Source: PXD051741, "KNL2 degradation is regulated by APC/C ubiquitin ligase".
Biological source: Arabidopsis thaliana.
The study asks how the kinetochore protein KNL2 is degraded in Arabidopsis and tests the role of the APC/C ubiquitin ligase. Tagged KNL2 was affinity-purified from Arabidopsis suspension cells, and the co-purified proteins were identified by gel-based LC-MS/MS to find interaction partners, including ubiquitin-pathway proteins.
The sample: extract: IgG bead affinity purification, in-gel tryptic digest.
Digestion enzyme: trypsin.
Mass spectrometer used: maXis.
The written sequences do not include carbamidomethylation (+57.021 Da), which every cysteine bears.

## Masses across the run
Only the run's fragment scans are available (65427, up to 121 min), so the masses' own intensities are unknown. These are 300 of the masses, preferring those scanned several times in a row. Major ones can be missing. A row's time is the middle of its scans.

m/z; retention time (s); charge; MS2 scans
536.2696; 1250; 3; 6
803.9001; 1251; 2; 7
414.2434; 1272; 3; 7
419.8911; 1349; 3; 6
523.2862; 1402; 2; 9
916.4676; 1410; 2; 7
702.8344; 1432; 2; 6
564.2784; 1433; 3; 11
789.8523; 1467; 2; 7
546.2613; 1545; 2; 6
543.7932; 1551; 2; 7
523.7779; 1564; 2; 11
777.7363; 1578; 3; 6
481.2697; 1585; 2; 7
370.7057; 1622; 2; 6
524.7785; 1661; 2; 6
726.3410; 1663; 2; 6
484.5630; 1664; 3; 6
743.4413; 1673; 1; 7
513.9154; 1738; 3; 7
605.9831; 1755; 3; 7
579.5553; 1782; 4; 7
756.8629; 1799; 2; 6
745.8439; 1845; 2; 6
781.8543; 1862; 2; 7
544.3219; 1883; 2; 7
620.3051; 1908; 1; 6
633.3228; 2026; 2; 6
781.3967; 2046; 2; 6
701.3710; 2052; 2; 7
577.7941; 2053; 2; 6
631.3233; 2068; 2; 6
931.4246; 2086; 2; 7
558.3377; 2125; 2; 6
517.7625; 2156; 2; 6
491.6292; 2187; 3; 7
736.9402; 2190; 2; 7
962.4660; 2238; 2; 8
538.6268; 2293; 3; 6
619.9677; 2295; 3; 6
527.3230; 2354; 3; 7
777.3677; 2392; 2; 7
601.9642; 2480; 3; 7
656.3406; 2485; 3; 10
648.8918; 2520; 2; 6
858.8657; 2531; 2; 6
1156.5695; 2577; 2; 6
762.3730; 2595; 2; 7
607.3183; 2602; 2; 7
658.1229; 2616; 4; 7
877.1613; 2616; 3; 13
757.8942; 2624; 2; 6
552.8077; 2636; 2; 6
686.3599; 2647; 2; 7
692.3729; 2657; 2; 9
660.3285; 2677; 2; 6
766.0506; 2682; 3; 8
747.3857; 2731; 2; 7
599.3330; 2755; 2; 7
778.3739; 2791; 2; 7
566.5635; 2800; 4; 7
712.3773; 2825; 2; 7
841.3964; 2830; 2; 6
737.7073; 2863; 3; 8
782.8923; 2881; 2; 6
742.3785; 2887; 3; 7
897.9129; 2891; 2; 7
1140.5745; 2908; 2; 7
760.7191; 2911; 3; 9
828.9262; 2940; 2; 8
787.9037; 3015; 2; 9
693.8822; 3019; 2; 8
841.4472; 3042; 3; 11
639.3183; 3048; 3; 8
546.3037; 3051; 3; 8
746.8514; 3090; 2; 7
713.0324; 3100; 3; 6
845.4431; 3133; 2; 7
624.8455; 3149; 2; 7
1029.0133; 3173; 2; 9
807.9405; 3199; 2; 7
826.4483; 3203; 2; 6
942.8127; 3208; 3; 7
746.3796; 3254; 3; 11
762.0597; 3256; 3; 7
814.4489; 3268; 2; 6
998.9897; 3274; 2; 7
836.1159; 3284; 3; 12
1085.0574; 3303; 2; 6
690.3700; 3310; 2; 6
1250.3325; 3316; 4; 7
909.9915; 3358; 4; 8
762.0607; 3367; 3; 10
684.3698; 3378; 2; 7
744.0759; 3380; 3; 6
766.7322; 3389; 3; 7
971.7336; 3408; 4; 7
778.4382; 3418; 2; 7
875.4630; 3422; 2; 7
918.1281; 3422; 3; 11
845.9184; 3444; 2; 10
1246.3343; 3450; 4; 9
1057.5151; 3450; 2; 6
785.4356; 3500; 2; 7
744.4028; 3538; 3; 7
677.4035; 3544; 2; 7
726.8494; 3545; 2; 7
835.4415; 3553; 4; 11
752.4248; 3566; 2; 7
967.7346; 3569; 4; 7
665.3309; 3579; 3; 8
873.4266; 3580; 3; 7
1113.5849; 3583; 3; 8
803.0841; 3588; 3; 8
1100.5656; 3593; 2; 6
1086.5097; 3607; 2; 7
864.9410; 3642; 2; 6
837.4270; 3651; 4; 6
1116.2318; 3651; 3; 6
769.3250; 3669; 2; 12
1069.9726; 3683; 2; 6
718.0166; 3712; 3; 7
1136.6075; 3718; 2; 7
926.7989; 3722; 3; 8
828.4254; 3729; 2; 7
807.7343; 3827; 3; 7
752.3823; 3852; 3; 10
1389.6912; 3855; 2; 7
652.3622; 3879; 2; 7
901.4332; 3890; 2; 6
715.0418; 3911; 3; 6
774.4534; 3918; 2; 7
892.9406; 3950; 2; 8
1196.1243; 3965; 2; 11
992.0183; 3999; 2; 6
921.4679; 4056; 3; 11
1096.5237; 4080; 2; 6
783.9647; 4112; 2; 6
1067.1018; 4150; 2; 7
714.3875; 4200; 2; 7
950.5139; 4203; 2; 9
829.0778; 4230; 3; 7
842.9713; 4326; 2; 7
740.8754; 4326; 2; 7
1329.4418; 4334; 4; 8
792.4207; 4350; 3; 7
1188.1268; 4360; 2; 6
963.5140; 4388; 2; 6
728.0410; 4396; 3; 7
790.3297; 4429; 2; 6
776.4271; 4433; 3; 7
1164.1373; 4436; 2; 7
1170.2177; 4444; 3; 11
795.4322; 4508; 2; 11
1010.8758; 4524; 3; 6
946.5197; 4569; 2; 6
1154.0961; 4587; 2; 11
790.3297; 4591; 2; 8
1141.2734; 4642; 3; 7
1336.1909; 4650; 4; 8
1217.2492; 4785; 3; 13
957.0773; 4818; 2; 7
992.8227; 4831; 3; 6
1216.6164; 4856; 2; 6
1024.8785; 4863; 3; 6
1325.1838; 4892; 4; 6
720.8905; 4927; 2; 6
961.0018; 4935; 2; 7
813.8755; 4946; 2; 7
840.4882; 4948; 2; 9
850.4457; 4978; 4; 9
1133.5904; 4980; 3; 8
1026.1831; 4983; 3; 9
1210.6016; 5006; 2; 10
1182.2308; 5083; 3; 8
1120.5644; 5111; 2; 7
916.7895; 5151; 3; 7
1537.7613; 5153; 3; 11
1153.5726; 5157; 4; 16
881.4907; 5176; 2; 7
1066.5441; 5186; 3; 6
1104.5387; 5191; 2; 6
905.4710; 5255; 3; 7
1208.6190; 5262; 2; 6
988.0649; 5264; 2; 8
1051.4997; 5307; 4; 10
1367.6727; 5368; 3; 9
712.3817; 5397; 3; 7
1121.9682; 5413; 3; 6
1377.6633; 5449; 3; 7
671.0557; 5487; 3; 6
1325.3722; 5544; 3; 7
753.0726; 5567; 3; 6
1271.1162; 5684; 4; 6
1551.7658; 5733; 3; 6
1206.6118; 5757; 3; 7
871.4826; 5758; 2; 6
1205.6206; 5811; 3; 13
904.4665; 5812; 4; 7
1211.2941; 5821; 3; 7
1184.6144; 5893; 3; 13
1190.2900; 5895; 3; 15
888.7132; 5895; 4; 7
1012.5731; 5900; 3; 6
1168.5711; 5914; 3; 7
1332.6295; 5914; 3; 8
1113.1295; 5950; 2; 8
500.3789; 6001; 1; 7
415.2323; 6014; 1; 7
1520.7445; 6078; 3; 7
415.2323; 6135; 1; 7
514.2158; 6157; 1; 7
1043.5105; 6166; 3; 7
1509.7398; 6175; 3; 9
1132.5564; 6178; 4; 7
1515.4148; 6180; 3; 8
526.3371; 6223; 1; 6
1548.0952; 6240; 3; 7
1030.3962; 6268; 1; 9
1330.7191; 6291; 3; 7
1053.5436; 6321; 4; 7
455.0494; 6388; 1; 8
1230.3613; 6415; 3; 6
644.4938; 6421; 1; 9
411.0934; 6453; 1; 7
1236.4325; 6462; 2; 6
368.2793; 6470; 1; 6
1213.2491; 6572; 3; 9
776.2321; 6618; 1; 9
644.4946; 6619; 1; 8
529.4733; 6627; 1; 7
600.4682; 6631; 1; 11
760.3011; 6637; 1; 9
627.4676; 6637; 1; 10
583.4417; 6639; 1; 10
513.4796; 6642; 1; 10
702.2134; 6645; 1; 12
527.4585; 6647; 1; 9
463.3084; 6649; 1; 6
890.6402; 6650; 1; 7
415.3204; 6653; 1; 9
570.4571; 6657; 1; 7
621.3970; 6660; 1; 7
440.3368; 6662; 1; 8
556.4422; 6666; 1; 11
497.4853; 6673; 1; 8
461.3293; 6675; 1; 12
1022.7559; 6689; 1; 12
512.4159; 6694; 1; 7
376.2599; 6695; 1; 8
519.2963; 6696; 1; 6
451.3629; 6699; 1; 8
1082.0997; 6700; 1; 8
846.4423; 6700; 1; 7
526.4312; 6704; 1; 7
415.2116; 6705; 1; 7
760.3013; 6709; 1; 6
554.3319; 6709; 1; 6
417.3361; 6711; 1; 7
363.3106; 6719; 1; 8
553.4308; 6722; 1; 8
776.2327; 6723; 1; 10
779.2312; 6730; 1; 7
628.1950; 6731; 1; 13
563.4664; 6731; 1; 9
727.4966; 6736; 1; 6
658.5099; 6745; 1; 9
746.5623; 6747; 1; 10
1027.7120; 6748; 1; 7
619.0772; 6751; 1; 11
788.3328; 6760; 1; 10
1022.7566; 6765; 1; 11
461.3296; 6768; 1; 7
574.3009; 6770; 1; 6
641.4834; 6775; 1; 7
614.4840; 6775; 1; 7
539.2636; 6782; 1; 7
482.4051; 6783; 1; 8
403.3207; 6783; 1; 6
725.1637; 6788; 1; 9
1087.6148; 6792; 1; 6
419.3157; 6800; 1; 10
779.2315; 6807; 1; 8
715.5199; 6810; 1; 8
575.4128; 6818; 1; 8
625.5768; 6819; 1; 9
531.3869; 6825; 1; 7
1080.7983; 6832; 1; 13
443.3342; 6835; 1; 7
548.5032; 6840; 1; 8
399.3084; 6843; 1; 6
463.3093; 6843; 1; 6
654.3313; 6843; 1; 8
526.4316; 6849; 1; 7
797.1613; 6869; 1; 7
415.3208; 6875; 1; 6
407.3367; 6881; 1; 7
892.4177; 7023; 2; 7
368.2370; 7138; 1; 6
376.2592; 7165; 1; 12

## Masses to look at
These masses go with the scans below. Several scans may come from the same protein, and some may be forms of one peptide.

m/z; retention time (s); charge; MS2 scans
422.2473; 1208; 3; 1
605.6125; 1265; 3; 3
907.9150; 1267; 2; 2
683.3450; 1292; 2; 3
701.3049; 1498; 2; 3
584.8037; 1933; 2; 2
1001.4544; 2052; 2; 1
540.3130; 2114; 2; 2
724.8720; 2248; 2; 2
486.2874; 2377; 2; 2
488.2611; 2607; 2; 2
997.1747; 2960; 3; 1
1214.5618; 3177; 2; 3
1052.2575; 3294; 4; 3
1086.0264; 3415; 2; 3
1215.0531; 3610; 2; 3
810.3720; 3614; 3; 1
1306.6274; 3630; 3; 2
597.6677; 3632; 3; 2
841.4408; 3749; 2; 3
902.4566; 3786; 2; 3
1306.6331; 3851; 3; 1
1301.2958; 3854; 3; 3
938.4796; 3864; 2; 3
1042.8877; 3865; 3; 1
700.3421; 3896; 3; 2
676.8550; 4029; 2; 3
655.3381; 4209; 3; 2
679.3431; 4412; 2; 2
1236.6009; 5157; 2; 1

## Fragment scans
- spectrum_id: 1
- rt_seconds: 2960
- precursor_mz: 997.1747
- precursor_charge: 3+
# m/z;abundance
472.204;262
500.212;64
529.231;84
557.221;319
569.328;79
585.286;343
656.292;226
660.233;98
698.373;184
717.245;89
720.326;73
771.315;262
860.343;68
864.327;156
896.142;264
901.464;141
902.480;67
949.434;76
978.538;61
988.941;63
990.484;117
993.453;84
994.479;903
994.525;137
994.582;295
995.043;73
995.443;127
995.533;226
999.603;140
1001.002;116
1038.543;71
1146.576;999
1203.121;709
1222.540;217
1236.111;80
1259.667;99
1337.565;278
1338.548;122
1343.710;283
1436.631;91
Assignments:
b5	472.204
b6	585.286
b7	698.373
y25^3	896.142
b10	995.533
y9	1038.543
y21^2	1146.576
y22^2	1203.121
y23^2	1259.667
y25^2	1343.710
First choice: (ac)-SSSPAILPVTNQQAATQSQPPINSHAFR [low, 60%]

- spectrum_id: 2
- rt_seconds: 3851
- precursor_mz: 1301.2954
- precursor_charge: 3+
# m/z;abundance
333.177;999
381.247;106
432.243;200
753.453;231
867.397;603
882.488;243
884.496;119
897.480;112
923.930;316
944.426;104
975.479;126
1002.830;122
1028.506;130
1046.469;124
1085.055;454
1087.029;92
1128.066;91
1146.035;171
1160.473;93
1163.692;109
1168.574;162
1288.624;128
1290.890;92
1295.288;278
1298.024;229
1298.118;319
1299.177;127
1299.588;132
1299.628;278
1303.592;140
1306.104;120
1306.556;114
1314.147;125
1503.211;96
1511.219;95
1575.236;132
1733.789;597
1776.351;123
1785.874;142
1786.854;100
Assignments:
y3	333.177
b4-18	381.247
y4	432.243
b8	753.453
y17^2	867.397
b9	882.488
y18^2	923.930
y22^2	1146.035
parent-18^3	1295.288
y30^2	1575.236
y17	1733.789
First choice: ILTAPASVEPIAMETSSIDELPSSDSNATDNIEAVGEK [low, 60%]

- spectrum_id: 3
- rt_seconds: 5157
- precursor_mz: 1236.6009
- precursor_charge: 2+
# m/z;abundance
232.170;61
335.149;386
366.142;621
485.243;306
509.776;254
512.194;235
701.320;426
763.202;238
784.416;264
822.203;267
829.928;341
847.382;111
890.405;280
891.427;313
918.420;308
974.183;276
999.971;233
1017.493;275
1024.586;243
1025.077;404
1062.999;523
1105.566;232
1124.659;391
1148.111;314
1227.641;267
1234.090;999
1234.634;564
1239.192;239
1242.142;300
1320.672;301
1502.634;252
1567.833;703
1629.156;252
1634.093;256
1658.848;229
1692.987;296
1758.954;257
Assignments: no ion series assigned
First choice: none found

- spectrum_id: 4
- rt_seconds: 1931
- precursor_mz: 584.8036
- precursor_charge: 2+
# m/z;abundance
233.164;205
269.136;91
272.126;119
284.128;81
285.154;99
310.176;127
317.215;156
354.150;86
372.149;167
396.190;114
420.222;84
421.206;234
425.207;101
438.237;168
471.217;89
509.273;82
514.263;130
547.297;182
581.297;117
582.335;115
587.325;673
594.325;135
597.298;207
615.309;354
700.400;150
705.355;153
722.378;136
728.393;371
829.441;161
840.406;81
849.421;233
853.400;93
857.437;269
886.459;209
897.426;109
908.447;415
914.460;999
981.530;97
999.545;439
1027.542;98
Assignments:
a2	233.164
y2	310.176
y3-18	420.222
y3-17	421.206
y3	438.237
y5	594.325
y6-17	705.355
y6	722.378
y8	908.447
First choice: FLGEQGVQYK [high, 99%]

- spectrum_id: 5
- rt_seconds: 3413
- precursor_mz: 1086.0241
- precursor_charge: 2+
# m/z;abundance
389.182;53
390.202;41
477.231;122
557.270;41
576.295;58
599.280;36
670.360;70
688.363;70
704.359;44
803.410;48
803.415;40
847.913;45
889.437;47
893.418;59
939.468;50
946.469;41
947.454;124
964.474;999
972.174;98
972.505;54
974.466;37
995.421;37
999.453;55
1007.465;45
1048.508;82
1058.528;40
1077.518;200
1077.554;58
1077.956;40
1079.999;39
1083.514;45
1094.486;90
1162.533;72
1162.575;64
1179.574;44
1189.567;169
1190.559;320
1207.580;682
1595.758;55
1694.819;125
Assignments: no ion series assigned
First choice: no reliable match

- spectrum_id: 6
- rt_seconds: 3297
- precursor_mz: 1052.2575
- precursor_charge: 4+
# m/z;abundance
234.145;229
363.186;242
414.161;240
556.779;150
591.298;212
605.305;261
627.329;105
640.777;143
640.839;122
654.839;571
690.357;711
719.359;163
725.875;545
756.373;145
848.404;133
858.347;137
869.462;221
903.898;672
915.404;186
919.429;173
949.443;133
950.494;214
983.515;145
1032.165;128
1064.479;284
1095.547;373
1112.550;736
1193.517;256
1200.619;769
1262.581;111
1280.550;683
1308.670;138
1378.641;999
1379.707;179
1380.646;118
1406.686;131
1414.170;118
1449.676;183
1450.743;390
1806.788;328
Assignments: no ion series assigned
First choice: no reliable match

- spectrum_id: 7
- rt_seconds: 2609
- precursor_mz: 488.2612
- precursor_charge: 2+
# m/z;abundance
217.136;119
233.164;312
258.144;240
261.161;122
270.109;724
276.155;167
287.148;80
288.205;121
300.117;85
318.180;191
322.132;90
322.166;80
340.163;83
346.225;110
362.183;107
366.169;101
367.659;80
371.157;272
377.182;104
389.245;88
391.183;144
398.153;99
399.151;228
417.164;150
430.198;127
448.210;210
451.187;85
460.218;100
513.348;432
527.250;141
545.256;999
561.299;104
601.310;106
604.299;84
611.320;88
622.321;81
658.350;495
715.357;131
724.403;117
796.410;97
Assignments:
a2	233.164
y2-18	258.144
b2	261.161
int PGD	270.109
y2	276.155
b3	318.180
y3	391.183
int PGDE	399.151
y4-18	430.198
y4	448.210
y5-18	527.250
y5	545.256
y6	658.350
y7	715.357
First choice: IFGLPGDEK [high, 99%]

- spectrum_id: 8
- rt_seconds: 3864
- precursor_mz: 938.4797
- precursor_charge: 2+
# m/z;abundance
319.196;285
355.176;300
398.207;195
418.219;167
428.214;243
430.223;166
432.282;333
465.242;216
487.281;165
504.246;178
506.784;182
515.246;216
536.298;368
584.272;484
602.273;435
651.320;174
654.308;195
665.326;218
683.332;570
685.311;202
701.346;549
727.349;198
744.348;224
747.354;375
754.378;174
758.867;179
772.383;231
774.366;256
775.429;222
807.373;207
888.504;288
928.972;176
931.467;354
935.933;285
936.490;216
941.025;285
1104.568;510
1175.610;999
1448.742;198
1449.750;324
Assignments:
y3	319.196
b5	428.214
y4	432.282
b6	515.246
b7-18	584.272
b7	602.273
b8-18	683.332
b8	701.346
b9-18	754.378
b9	772.383
y7	775.429
y8	888.504
y10	1104.568
y11	1175.610
y14	1448.742
y14 isotope	1449.750
First choice: AVADASSVASELDEVLATK [high, 99%]

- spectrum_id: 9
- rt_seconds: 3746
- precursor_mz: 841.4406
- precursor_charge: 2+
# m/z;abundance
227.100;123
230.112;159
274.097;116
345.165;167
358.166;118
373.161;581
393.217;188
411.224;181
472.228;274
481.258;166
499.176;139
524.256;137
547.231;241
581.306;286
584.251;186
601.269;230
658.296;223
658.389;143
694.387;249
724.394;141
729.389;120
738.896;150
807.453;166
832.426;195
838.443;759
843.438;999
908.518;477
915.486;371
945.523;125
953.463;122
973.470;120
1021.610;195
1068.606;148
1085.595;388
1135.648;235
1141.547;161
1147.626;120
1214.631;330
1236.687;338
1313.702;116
Assignments:
y3	393.217
b5	547.231
y5	581.306
y6	694.387
y13-18^2	724.394
parent-18^2	832.426
y8	908.518
y9	1021.610
y10	1135.648
y11	1236.687
First choice: DTTQTNLTLLTSFAR [high, 99%]

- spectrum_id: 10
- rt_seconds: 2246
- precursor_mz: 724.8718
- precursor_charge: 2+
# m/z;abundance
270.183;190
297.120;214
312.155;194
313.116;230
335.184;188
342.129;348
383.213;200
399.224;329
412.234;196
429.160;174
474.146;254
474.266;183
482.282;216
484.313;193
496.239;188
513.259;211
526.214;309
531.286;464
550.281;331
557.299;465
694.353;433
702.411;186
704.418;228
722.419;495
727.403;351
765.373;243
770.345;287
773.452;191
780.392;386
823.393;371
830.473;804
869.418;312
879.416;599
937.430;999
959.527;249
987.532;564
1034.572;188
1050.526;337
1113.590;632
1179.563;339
Assignments:
b3	270.183
b4	399.224
y4	474.266
y5	531.286
y6	694.353
y7	823.393
y8	937.430
y9	1050.526
y10	1179.563
First choice: VGLELNEYGAQQK [high, 99%]

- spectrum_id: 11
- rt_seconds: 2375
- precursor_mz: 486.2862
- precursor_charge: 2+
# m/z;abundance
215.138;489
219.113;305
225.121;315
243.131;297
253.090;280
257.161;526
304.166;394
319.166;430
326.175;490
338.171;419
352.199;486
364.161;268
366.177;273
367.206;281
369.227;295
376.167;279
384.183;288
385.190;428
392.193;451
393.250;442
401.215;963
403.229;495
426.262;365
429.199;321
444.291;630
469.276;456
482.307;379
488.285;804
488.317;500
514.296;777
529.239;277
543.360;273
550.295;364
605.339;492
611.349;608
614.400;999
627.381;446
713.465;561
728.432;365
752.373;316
Assignments: no ion series assigned
First choice: unassigned

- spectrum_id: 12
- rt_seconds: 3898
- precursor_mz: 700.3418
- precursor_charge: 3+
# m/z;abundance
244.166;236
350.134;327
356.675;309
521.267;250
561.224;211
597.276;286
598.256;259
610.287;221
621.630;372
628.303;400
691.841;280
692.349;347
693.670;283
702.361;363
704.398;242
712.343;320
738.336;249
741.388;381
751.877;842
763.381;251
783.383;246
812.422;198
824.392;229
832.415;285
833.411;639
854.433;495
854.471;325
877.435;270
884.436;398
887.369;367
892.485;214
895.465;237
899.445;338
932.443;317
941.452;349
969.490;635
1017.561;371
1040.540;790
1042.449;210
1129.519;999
Assignments:
int YDA	350.134
b5	597.276
y5-18	610.287
y5	628.303
y6	741.388
y13^2	751.877
y14-18^2	824.392
y14^2	833.411
y7	854.471
y16-17^2	932.443
y8	969.490
y9	1040.540
b9-17	1042.449
First choice: AFNTYYDALADLLQSEHK [fairly high, 90%]

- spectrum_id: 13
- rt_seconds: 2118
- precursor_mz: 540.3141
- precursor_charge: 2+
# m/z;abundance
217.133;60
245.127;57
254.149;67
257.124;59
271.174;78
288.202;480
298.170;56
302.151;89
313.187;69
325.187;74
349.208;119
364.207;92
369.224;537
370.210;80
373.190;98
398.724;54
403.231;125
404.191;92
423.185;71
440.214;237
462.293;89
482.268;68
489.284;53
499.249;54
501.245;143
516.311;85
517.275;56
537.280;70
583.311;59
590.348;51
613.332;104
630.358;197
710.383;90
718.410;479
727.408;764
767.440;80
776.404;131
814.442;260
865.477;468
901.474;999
Assignments:
b3	313.187
y3	369.224
y5	583.311
y7	767.440
First choice: NVVAIVDPPR [fairly high, 90%]

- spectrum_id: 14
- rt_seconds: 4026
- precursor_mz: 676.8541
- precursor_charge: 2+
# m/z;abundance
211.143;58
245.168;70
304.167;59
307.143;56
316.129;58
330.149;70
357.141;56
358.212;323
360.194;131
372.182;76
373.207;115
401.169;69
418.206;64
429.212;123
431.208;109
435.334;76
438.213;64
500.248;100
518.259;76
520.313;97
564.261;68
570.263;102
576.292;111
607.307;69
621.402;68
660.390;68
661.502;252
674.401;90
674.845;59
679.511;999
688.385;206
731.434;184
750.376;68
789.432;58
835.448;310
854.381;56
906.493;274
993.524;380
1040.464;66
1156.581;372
Assignments:
b3	360.194
y7	789.432
y9	993.524
y10	1156.581
First choice: VPYGFHGTFISK [fairly high, 90%]

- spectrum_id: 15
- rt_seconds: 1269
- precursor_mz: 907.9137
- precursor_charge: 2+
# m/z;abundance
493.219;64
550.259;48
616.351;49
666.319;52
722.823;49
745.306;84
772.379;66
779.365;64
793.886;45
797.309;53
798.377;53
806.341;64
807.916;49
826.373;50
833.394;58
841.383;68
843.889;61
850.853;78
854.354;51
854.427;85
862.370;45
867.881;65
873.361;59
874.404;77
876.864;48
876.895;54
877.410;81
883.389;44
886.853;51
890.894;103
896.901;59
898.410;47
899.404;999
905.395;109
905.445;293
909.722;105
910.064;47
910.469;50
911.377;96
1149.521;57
Assignments:
y4	493.219
b6	666.319
y12^2	722.823
y6	745.306
y13^2	779.365
y14^2	843.889
y7	873.361
parent-17^2	899.404
y9	1149.521
First choice: QELSHALYQHDSACR [high, 99%]

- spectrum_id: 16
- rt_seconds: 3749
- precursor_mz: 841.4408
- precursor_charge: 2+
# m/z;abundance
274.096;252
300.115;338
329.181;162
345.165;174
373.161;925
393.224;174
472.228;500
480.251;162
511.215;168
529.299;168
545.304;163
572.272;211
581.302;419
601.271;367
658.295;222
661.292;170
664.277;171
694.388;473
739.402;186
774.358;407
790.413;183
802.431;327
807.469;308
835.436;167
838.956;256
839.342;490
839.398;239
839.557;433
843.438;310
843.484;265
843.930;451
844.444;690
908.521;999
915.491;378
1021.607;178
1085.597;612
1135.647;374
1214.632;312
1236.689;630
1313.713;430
Same precursor as scan 9 and at about the same time. Recurring here: scan 9's y3, y5, y6, y8, y9, y10 and y11.
Assignments:
b3-18	300.115
int TNL	329.181
y3	393.224
y4	480.251
y5	581.302
b6	661.292
y6	694.388
b7	774.358
y7	807.469
y8	908.521
y9	1021.607
y10	1135.647
y11	1236.689
First choice: DTTQTNLTLLTSFAR [high, 99%]

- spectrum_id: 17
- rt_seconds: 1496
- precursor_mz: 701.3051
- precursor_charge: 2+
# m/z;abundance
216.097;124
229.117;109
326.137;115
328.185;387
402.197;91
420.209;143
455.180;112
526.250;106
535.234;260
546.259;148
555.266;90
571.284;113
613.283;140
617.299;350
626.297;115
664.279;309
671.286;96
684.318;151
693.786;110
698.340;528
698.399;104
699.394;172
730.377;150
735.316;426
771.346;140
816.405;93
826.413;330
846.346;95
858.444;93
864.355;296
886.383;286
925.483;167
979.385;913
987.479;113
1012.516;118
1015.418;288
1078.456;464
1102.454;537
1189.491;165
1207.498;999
Assignments:
y4	526.250
y5	613.283
y12-17^2	664.279
y6	684.318
y7	771.346
y8	886.383
y9	1015.418
y10	1102.454
First choice: GELSEDSASSYEK [high, 99%]

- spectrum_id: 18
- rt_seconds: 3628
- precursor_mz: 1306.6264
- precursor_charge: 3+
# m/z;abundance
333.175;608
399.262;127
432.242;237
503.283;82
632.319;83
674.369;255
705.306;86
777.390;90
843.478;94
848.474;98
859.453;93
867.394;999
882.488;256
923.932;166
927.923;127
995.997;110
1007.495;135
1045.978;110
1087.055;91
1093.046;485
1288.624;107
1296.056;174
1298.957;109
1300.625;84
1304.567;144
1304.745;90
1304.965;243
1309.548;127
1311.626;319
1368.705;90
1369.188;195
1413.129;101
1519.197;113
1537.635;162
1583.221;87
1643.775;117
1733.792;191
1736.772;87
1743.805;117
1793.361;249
Assignments:
y3	333.175
b4	399.262
y4	432.242
y5	503.283
y6	632.319
y8	859.453
y17^2	867.394
b9	882.488
y18^2	923.932
y20^2	1045.978
y25-17^2	1296.056
parent-18^3	1300.625
y25^2	1304.567
y30^2	1583.221
y17	1733.792
First choice: ILTAPASVEPIAM(ox)ETSSIDELPSSDSNATDNIEAVGEK [fairly high, 90%]

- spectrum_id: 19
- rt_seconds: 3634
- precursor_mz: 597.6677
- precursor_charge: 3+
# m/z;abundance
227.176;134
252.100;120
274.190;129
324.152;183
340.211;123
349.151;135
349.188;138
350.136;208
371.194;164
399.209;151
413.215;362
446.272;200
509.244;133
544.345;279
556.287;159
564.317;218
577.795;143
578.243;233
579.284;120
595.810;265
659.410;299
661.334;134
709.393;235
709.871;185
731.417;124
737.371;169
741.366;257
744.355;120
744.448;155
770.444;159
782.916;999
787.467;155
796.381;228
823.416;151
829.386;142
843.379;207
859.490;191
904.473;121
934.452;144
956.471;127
Assignments:
b2	227.176
int FSD	350.136
y5	544.345
y14^2	782.916
y8	859.490
First choice: LLFSDLDKDSIANVLK [fairly high, 90%]

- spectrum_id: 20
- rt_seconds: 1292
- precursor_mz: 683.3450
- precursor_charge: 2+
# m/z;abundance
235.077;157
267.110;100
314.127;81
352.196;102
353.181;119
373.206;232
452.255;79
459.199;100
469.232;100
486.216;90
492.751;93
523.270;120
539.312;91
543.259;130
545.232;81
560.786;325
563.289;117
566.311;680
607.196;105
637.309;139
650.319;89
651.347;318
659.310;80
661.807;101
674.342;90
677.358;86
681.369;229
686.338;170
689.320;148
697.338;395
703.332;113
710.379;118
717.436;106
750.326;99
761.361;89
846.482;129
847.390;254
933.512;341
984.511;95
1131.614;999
Assignments:
b2	235.077
int PTSEA	486.216
y10^2	566.311
parent-64^2	651.347
parent-18^2	674.342
y6	717.436
y7	846.482
y8	933.512
y10	1131.614
First choice: SM(ox)PTSEAFRPVK [fairly high, 90%]

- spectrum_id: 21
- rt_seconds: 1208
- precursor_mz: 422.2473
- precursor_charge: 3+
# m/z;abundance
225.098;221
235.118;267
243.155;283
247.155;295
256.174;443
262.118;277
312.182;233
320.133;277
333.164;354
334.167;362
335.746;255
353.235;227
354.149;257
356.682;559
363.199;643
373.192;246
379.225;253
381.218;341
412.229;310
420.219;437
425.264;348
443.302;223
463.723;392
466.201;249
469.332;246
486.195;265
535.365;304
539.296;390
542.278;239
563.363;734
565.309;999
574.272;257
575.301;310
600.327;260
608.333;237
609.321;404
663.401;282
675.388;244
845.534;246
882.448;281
Assignments:
b2	256.174
b3	353.235
y3-17	420.219
b5	563.363
y4	565.309
First choice: VRPPLHQYVR [fairly high, 90%]

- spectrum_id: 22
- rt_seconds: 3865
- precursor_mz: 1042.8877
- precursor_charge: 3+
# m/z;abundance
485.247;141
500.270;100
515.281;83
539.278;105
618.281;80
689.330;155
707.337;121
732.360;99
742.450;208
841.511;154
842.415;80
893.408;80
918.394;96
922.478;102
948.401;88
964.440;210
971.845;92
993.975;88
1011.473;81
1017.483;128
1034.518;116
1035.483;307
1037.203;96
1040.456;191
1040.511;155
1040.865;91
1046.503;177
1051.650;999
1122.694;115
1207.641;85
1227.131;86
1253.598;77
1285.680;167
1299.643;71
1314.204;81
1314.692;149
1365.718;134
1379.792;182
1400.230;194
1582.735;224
Assignments:
b5	500.270
b6-18	539.278
y17^2	922.478
parent-17^3	1037.203
y23^2	1207.641
y25^2	1285.680
y26^2	1314.204
y28^2	1400.230
First choice: DVIATGGVDATAVLFDRPSGQILSTLTGHSK [low, 60%]

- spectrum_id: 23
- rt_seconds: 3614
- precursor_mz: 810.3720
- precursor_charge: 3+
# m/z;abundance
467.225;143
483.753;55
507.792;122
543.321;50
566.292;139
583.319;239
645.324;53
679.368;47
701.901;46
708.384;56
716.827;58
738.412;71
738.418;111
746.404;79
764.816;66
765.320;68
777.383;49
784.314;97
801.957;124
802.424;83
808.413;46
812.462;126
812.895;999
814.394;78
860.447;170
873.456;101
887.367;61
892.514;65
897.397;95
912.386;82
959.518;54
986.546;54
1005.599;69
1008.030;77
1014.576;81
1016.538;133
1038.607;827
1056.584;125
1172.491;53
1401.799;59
Assignments:
y7	746.404
b7	784.314
y15-18^2	814.394
y8	860.447
b8	897.397
y9	959.518
y10	1016.538
First choice: N(deam)GYGDYLIEEEEGVNDQSVVAK [medium, 80%]

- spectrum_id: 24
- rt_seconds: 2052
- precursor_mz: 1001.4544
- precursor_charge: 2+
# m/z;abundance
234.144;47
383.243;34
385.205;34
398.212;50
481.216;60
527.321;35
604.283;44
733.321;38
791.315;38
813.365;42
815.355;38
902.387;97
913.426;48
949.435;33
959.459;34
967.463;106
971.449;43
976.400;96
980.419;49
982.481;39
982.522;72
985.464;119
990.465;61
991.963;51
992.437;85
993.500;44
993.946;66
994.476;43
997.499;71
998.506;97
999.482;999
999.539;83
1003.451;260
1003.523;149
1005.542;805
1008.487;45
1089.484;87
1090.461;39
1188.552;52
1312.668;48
Assignments:
b4	385.205
y16^2	902.387
b9	913.426
y8	976.400
y9	1089.484
y10	1188.552
First choice: VVGENGEEVLDEENGEQR [fairly high, 90%]

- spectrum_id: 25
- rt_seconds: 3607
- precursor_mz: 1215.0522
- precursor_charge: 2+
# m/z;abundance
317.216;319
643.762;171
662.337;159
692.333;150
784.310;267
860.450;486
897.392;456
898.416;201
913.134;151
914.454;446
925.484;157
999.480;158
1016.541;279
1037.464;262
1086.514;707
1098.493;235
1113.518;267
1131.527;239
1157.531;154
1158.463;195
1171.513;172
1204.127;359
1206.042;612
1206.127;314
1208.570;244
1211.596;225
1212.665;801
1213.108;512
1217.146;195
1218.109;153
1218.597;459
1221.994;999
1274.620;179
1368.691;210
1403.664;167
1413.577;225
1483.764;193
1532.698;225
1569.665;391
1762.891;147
Assignments:
y3	317.216
b7	784.310
y8	860.450
b8	897.392
y10	1016.541
y21^2	1157.531
parent-18^2	1206.042
y12	1274.620
y13	1403.664
b12	1413.577
y14	1532.698
b14	1569.665
First choice: N(deam)GYGDYLIEEEEGVNDQSVVAK [medium, 80%]

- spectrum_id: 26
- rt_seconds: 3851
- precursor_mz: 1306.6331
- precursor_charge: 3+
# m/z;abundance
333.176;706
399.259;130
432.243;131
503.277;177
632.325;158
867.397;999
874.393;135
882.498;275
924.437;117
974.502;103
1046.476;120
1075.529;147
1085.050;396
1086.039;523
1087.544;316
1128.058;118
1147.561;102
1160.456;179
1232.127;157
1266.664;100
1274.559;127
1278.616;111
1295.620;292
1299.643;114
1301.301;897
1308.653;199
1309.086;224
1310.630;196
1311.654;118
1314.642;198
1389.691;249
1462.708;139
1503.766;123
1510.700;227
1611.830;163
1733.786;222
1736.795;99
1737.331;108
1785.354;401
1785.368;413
Same precursor as scan 18, but 4 min later. Recurring here: that scan's b4, b9, y3, y4, y5, y6, y17 and y17^2.
Assignments:
y3	333.176
b4	399.259
y4	432.243
y5	503.277
y6	632.325
y17^2	867.397
b9	882.498
y10	1075.529
y17	1733.786
First choice: ILTAPASVEPIAM(ox)ETSSIDELPSSDSNATDNIEAVGEK [low, 60%]

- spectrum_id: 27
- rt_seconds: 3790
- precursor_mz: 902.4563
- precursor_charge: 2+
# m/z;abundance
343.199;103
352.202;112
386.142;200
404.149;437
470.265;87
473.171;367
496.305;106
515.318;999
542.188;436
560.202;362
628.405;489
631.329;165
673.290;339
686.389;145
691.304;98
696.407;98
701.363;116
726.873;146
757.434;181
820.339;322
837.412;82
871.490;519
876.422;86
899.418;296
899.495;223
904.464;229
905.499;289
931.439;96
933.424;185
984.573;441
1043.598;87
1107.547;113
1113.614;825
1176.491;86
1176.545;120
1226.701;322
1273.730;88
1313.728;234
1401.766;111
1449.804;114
Assignments:
b3-18	386.142
b3	404.149
int IEIN	470.265
b4-18	473.171
y5	515.318
b5-18	560.202
y6	628.405
b6-18	673.290
b6	691.304
b7	820.339
y8	871.490
b8	933.424
y9	984.573
y10	1113.614
y11	1226.701
y12	1313.728
First choice: (ac)-METSSIEINELPVATK [high, 99%]

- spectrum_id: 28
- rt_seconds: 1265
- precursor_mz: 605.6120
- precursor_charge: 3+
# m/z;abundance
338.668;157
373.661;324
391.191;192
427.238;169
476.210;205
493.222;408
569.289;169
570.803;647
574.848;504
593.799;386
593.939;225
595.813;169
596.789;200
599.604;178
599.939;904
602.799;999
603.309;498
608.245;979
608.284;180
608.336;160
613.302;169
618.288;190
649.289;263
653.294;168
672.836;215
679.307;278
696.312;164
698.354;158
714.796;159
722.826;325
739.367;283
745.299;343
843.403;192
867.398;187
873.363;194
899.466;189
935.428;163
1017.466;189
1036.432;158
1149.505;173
Same neutral mass as scan 15, at another charge and at about the same time. Shared peaks include that scan's y4, y6, y7, y9 and y12^2.
Assignments:
y4	493.222
parent-18^3	599.604
parent-17^3	599.939
y5	608.245
b6-17	649.289
b11-17^2	653.294
y11^2	679.307
b12-18^2	696.312
y12^2	722.826
y6	745.299
y7	873.363
y8	1036.432
y9	1149.505
First choice: QELSHALYQHDSACR [high, 99%]

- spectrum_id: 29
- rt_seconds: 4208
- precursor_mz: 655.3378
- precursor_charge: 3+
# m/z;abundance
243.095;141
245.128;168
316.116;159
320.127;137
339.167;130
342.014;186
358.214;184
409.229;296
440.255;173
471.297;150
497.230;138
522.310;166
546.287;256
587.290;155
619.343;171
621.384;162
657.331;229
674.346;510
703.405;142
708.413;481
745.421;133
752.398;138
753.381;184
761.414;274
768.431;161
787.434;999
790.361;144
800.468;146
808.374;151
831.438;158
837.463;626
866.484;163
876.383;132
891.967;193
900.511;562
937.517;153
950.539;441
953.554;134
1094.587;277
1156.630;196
Assignments:
y4	546.287
y11-18^2	619.343
y5	674.346
y6	787.434
b7-18	790.361
b7	808.374
y16-18^2	891.967
y7	900.511
y10	1156.630
First choice: YSTIDEVNAAILQLEER [fairly high, 90%]

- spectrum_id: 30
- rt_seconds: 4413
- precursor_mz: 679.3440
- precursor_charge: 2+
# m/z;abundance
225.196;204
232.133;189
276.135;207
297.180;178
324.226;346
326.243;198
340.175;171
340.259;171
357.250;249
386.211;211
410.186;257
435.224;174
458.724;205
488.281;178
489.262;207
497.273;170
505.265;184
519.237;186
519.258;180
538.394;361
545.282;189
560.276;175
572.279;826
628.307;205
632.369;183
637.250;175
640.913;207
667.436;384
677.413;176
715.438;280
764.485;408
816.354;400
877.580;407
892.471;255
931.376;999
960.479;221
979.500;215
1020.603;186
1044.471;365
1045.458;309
Assignments:
y2	232.133
b4	435.224
First choice: FSISPTAFFQVN [low, 55%]

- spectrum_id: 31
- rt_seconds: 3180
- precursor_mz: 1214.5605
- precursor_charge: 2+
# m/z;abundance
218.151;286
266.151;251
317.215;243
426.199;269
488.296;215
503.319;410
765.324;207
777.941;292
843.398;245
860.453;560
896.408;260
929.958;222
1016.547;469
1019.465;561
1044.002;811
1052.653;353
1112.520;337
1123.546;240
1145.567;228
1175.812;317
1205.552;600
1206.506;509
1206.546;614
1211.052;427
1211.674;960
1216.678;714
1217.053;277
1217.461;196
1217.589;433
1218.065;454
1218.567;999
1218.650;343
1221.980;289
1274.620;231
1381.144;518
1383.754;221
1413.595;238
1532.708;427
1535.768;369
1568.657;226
Assignments:
y2	218.151
y3	317.215
y5	503.319
b7-18	765.324
y8	860.453
b8	896.408
y10	1016.547
y11	1145.567
parent-18^2	1205.552
y12	1274.620
y14	1532.708
b14	1568.657
First choice: NGYGDYLIEEEEGVNDQSVVAK [fairly high, 90%]

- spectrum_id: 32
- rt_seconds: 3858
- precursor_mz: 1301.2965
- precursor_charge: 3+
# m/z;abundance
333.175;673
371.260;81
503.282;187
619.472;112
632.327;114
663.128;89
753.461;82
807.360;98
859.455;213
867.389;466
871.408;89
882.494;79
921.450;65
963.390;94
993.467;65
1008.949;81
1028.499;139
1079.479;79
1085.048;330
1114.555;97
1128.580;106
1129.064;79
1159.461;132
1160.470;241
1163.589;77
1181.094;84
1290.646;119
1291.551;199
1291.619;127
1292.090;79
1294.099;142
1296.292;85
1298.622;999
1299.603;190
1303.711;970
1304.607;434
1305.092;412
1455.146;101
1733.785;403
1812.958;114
Relative to scan 18, the neutral mass is about 15.99 Da lighter. Recurring here: scan 18's b9, y3, y5, y6, y8, y17 and y17^2.
Assignments:
y3	333.175
y5	503.282
y6	632.327
b8	753.461
y8	859.455
y17^2	867.389
b9	882.494
y25^2	1304.607
y17	1733.785
First choice: ILTAPASVEPIAMETSSIDELPSSDSNATDNIEAVGEK [low, 60%]

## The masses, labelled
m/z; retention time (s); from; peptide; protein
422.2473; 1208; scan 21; VRPPLHQYVR; UPF2
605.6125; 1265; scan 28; QELSHALYQHDSACR; PRP19B
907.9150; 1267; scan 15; QELSHALYQHDSACR; PRP19B
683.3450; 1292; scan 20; SM(ox)PTSEAFRPVK; C3H1-type domain-containing protein (A0A654EWZ8)
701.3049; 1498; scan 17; GELSEDSASSYEK; UPF2
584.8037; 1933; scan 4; FLGEQGVQYK; C3H1-type domain-containing protein (A0A654EWZ8)
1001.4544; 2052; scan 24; VVGENGEEVLDEENGEQR; UPF2
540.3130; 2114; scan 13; NVVAIVDPPR; C3H1-type domain-containing protein (A0A654EWZ8)
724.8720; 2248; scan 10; VGLELNEYGAQQK; UPF2
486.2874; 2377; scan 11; no label; -
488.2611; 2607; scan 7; IFGLPGDEK; PRP19B
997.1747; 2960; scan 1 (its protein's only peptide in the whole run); (ac)-SSSPAILPVTNQQAATQSQPPINSHAFR (uncertain); PRA1B2, if the peptide is right (rests on one peptide)
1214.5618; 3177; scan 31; NGYGDYLIEEEEGVNDQSVVAK; AVP1
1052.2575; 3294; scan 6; no label; -
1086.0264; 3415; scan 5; no label; -
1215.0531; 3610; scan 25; N(deam)GYGDYLIEEEEGVNDQSVVAK (uncertain); AVP1, if the peptide is right
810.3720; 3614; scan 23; N(deam)GYGDYLIEEEEGVNDQSVVAK (uncertain); AVP1, if the peptide is right
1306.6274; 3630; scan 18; ILTAPASVEPIAM(ox)ETSSIDELPSSDSNATDNIEAVGEK; C3H1-type domain-containing protein (A0A654EWZ8)
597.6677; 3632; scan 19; LLFSDLDKDSIANVLK; UPF2
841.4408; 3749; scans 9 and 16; DTTQTNLTLLTSFAR; UPF2
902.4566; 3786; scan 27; (ac)-METSSIEINELPVATK; C3H1-type domain-containing protein (A0A654EWZ8)
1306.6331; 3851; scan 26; ILTAPASVEPIAM(ox)ETSSIDELPSSDSNATDNIEAVGEK (uncertain); C3H1-type domain-containing protein (A0A654EWZ8), if the peptide is right
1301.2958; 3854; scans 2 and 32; ILTAPASVEPIAMETSSIDELPSSDSNATDNIEAVGEK (uncertain); C3H1-type domain-containing protein (A0A654EWZ8), if the peptide is right
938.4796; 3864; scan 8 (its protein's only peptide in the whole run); AVADASSVASELDEVLATK; TNO1 (rests on one peptide)
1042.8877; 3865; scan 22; DVIATGGVDATAVLFDRPSGQILSTLTGHSK (uncertain); PRP19B, if the peptide is right
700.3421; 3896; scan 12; AFNTYYDALADLLQSEHK; UPF2
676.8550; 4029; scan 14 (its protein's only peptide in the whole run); VPYGFHGTFISK; NCED9 (rests on one peptide)
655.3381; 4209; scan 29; YSTIDEVNAAILQLEER; UPF2
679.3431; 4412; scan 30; FSISPTAFFQVN (uncertain); C3H1-type domain-containing protein (A0A654EWZ8), if the peptide is right
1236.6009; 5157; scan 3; no label; -

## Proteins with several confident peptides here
- Scans 4, 13, 18, 20 and 27: 5 peptides of C3H1-type domain-containing protein (AN1_LOCUS9247, A0A654EWZ8). These scans cover residues 1-54, 187-196, 696-705 and 775-786 of its 807 residues. Scans 2, 26, 30 and 32 may belong here too.
- Scans 7, 15 and 28: 2 peptides of Pre-mRNA-processing factor 19 homolog 2 (PRP19B, O22785). These scans cover residues 99-113 and 506-514 of its 525 residues. Scan 22 may belong here too.
- Scans 9, 10, 12, 16, 17, 19, 21, 24 and 29: 8 peptides of Regulator of nonsense transcripts UPF2 (UPF2, F4IUX6). These scans cover residues 196-210, 244-261, 278-290, 665-674, 676-691, 751-763, 876-892 and 1054-1071 of its 1181 residues.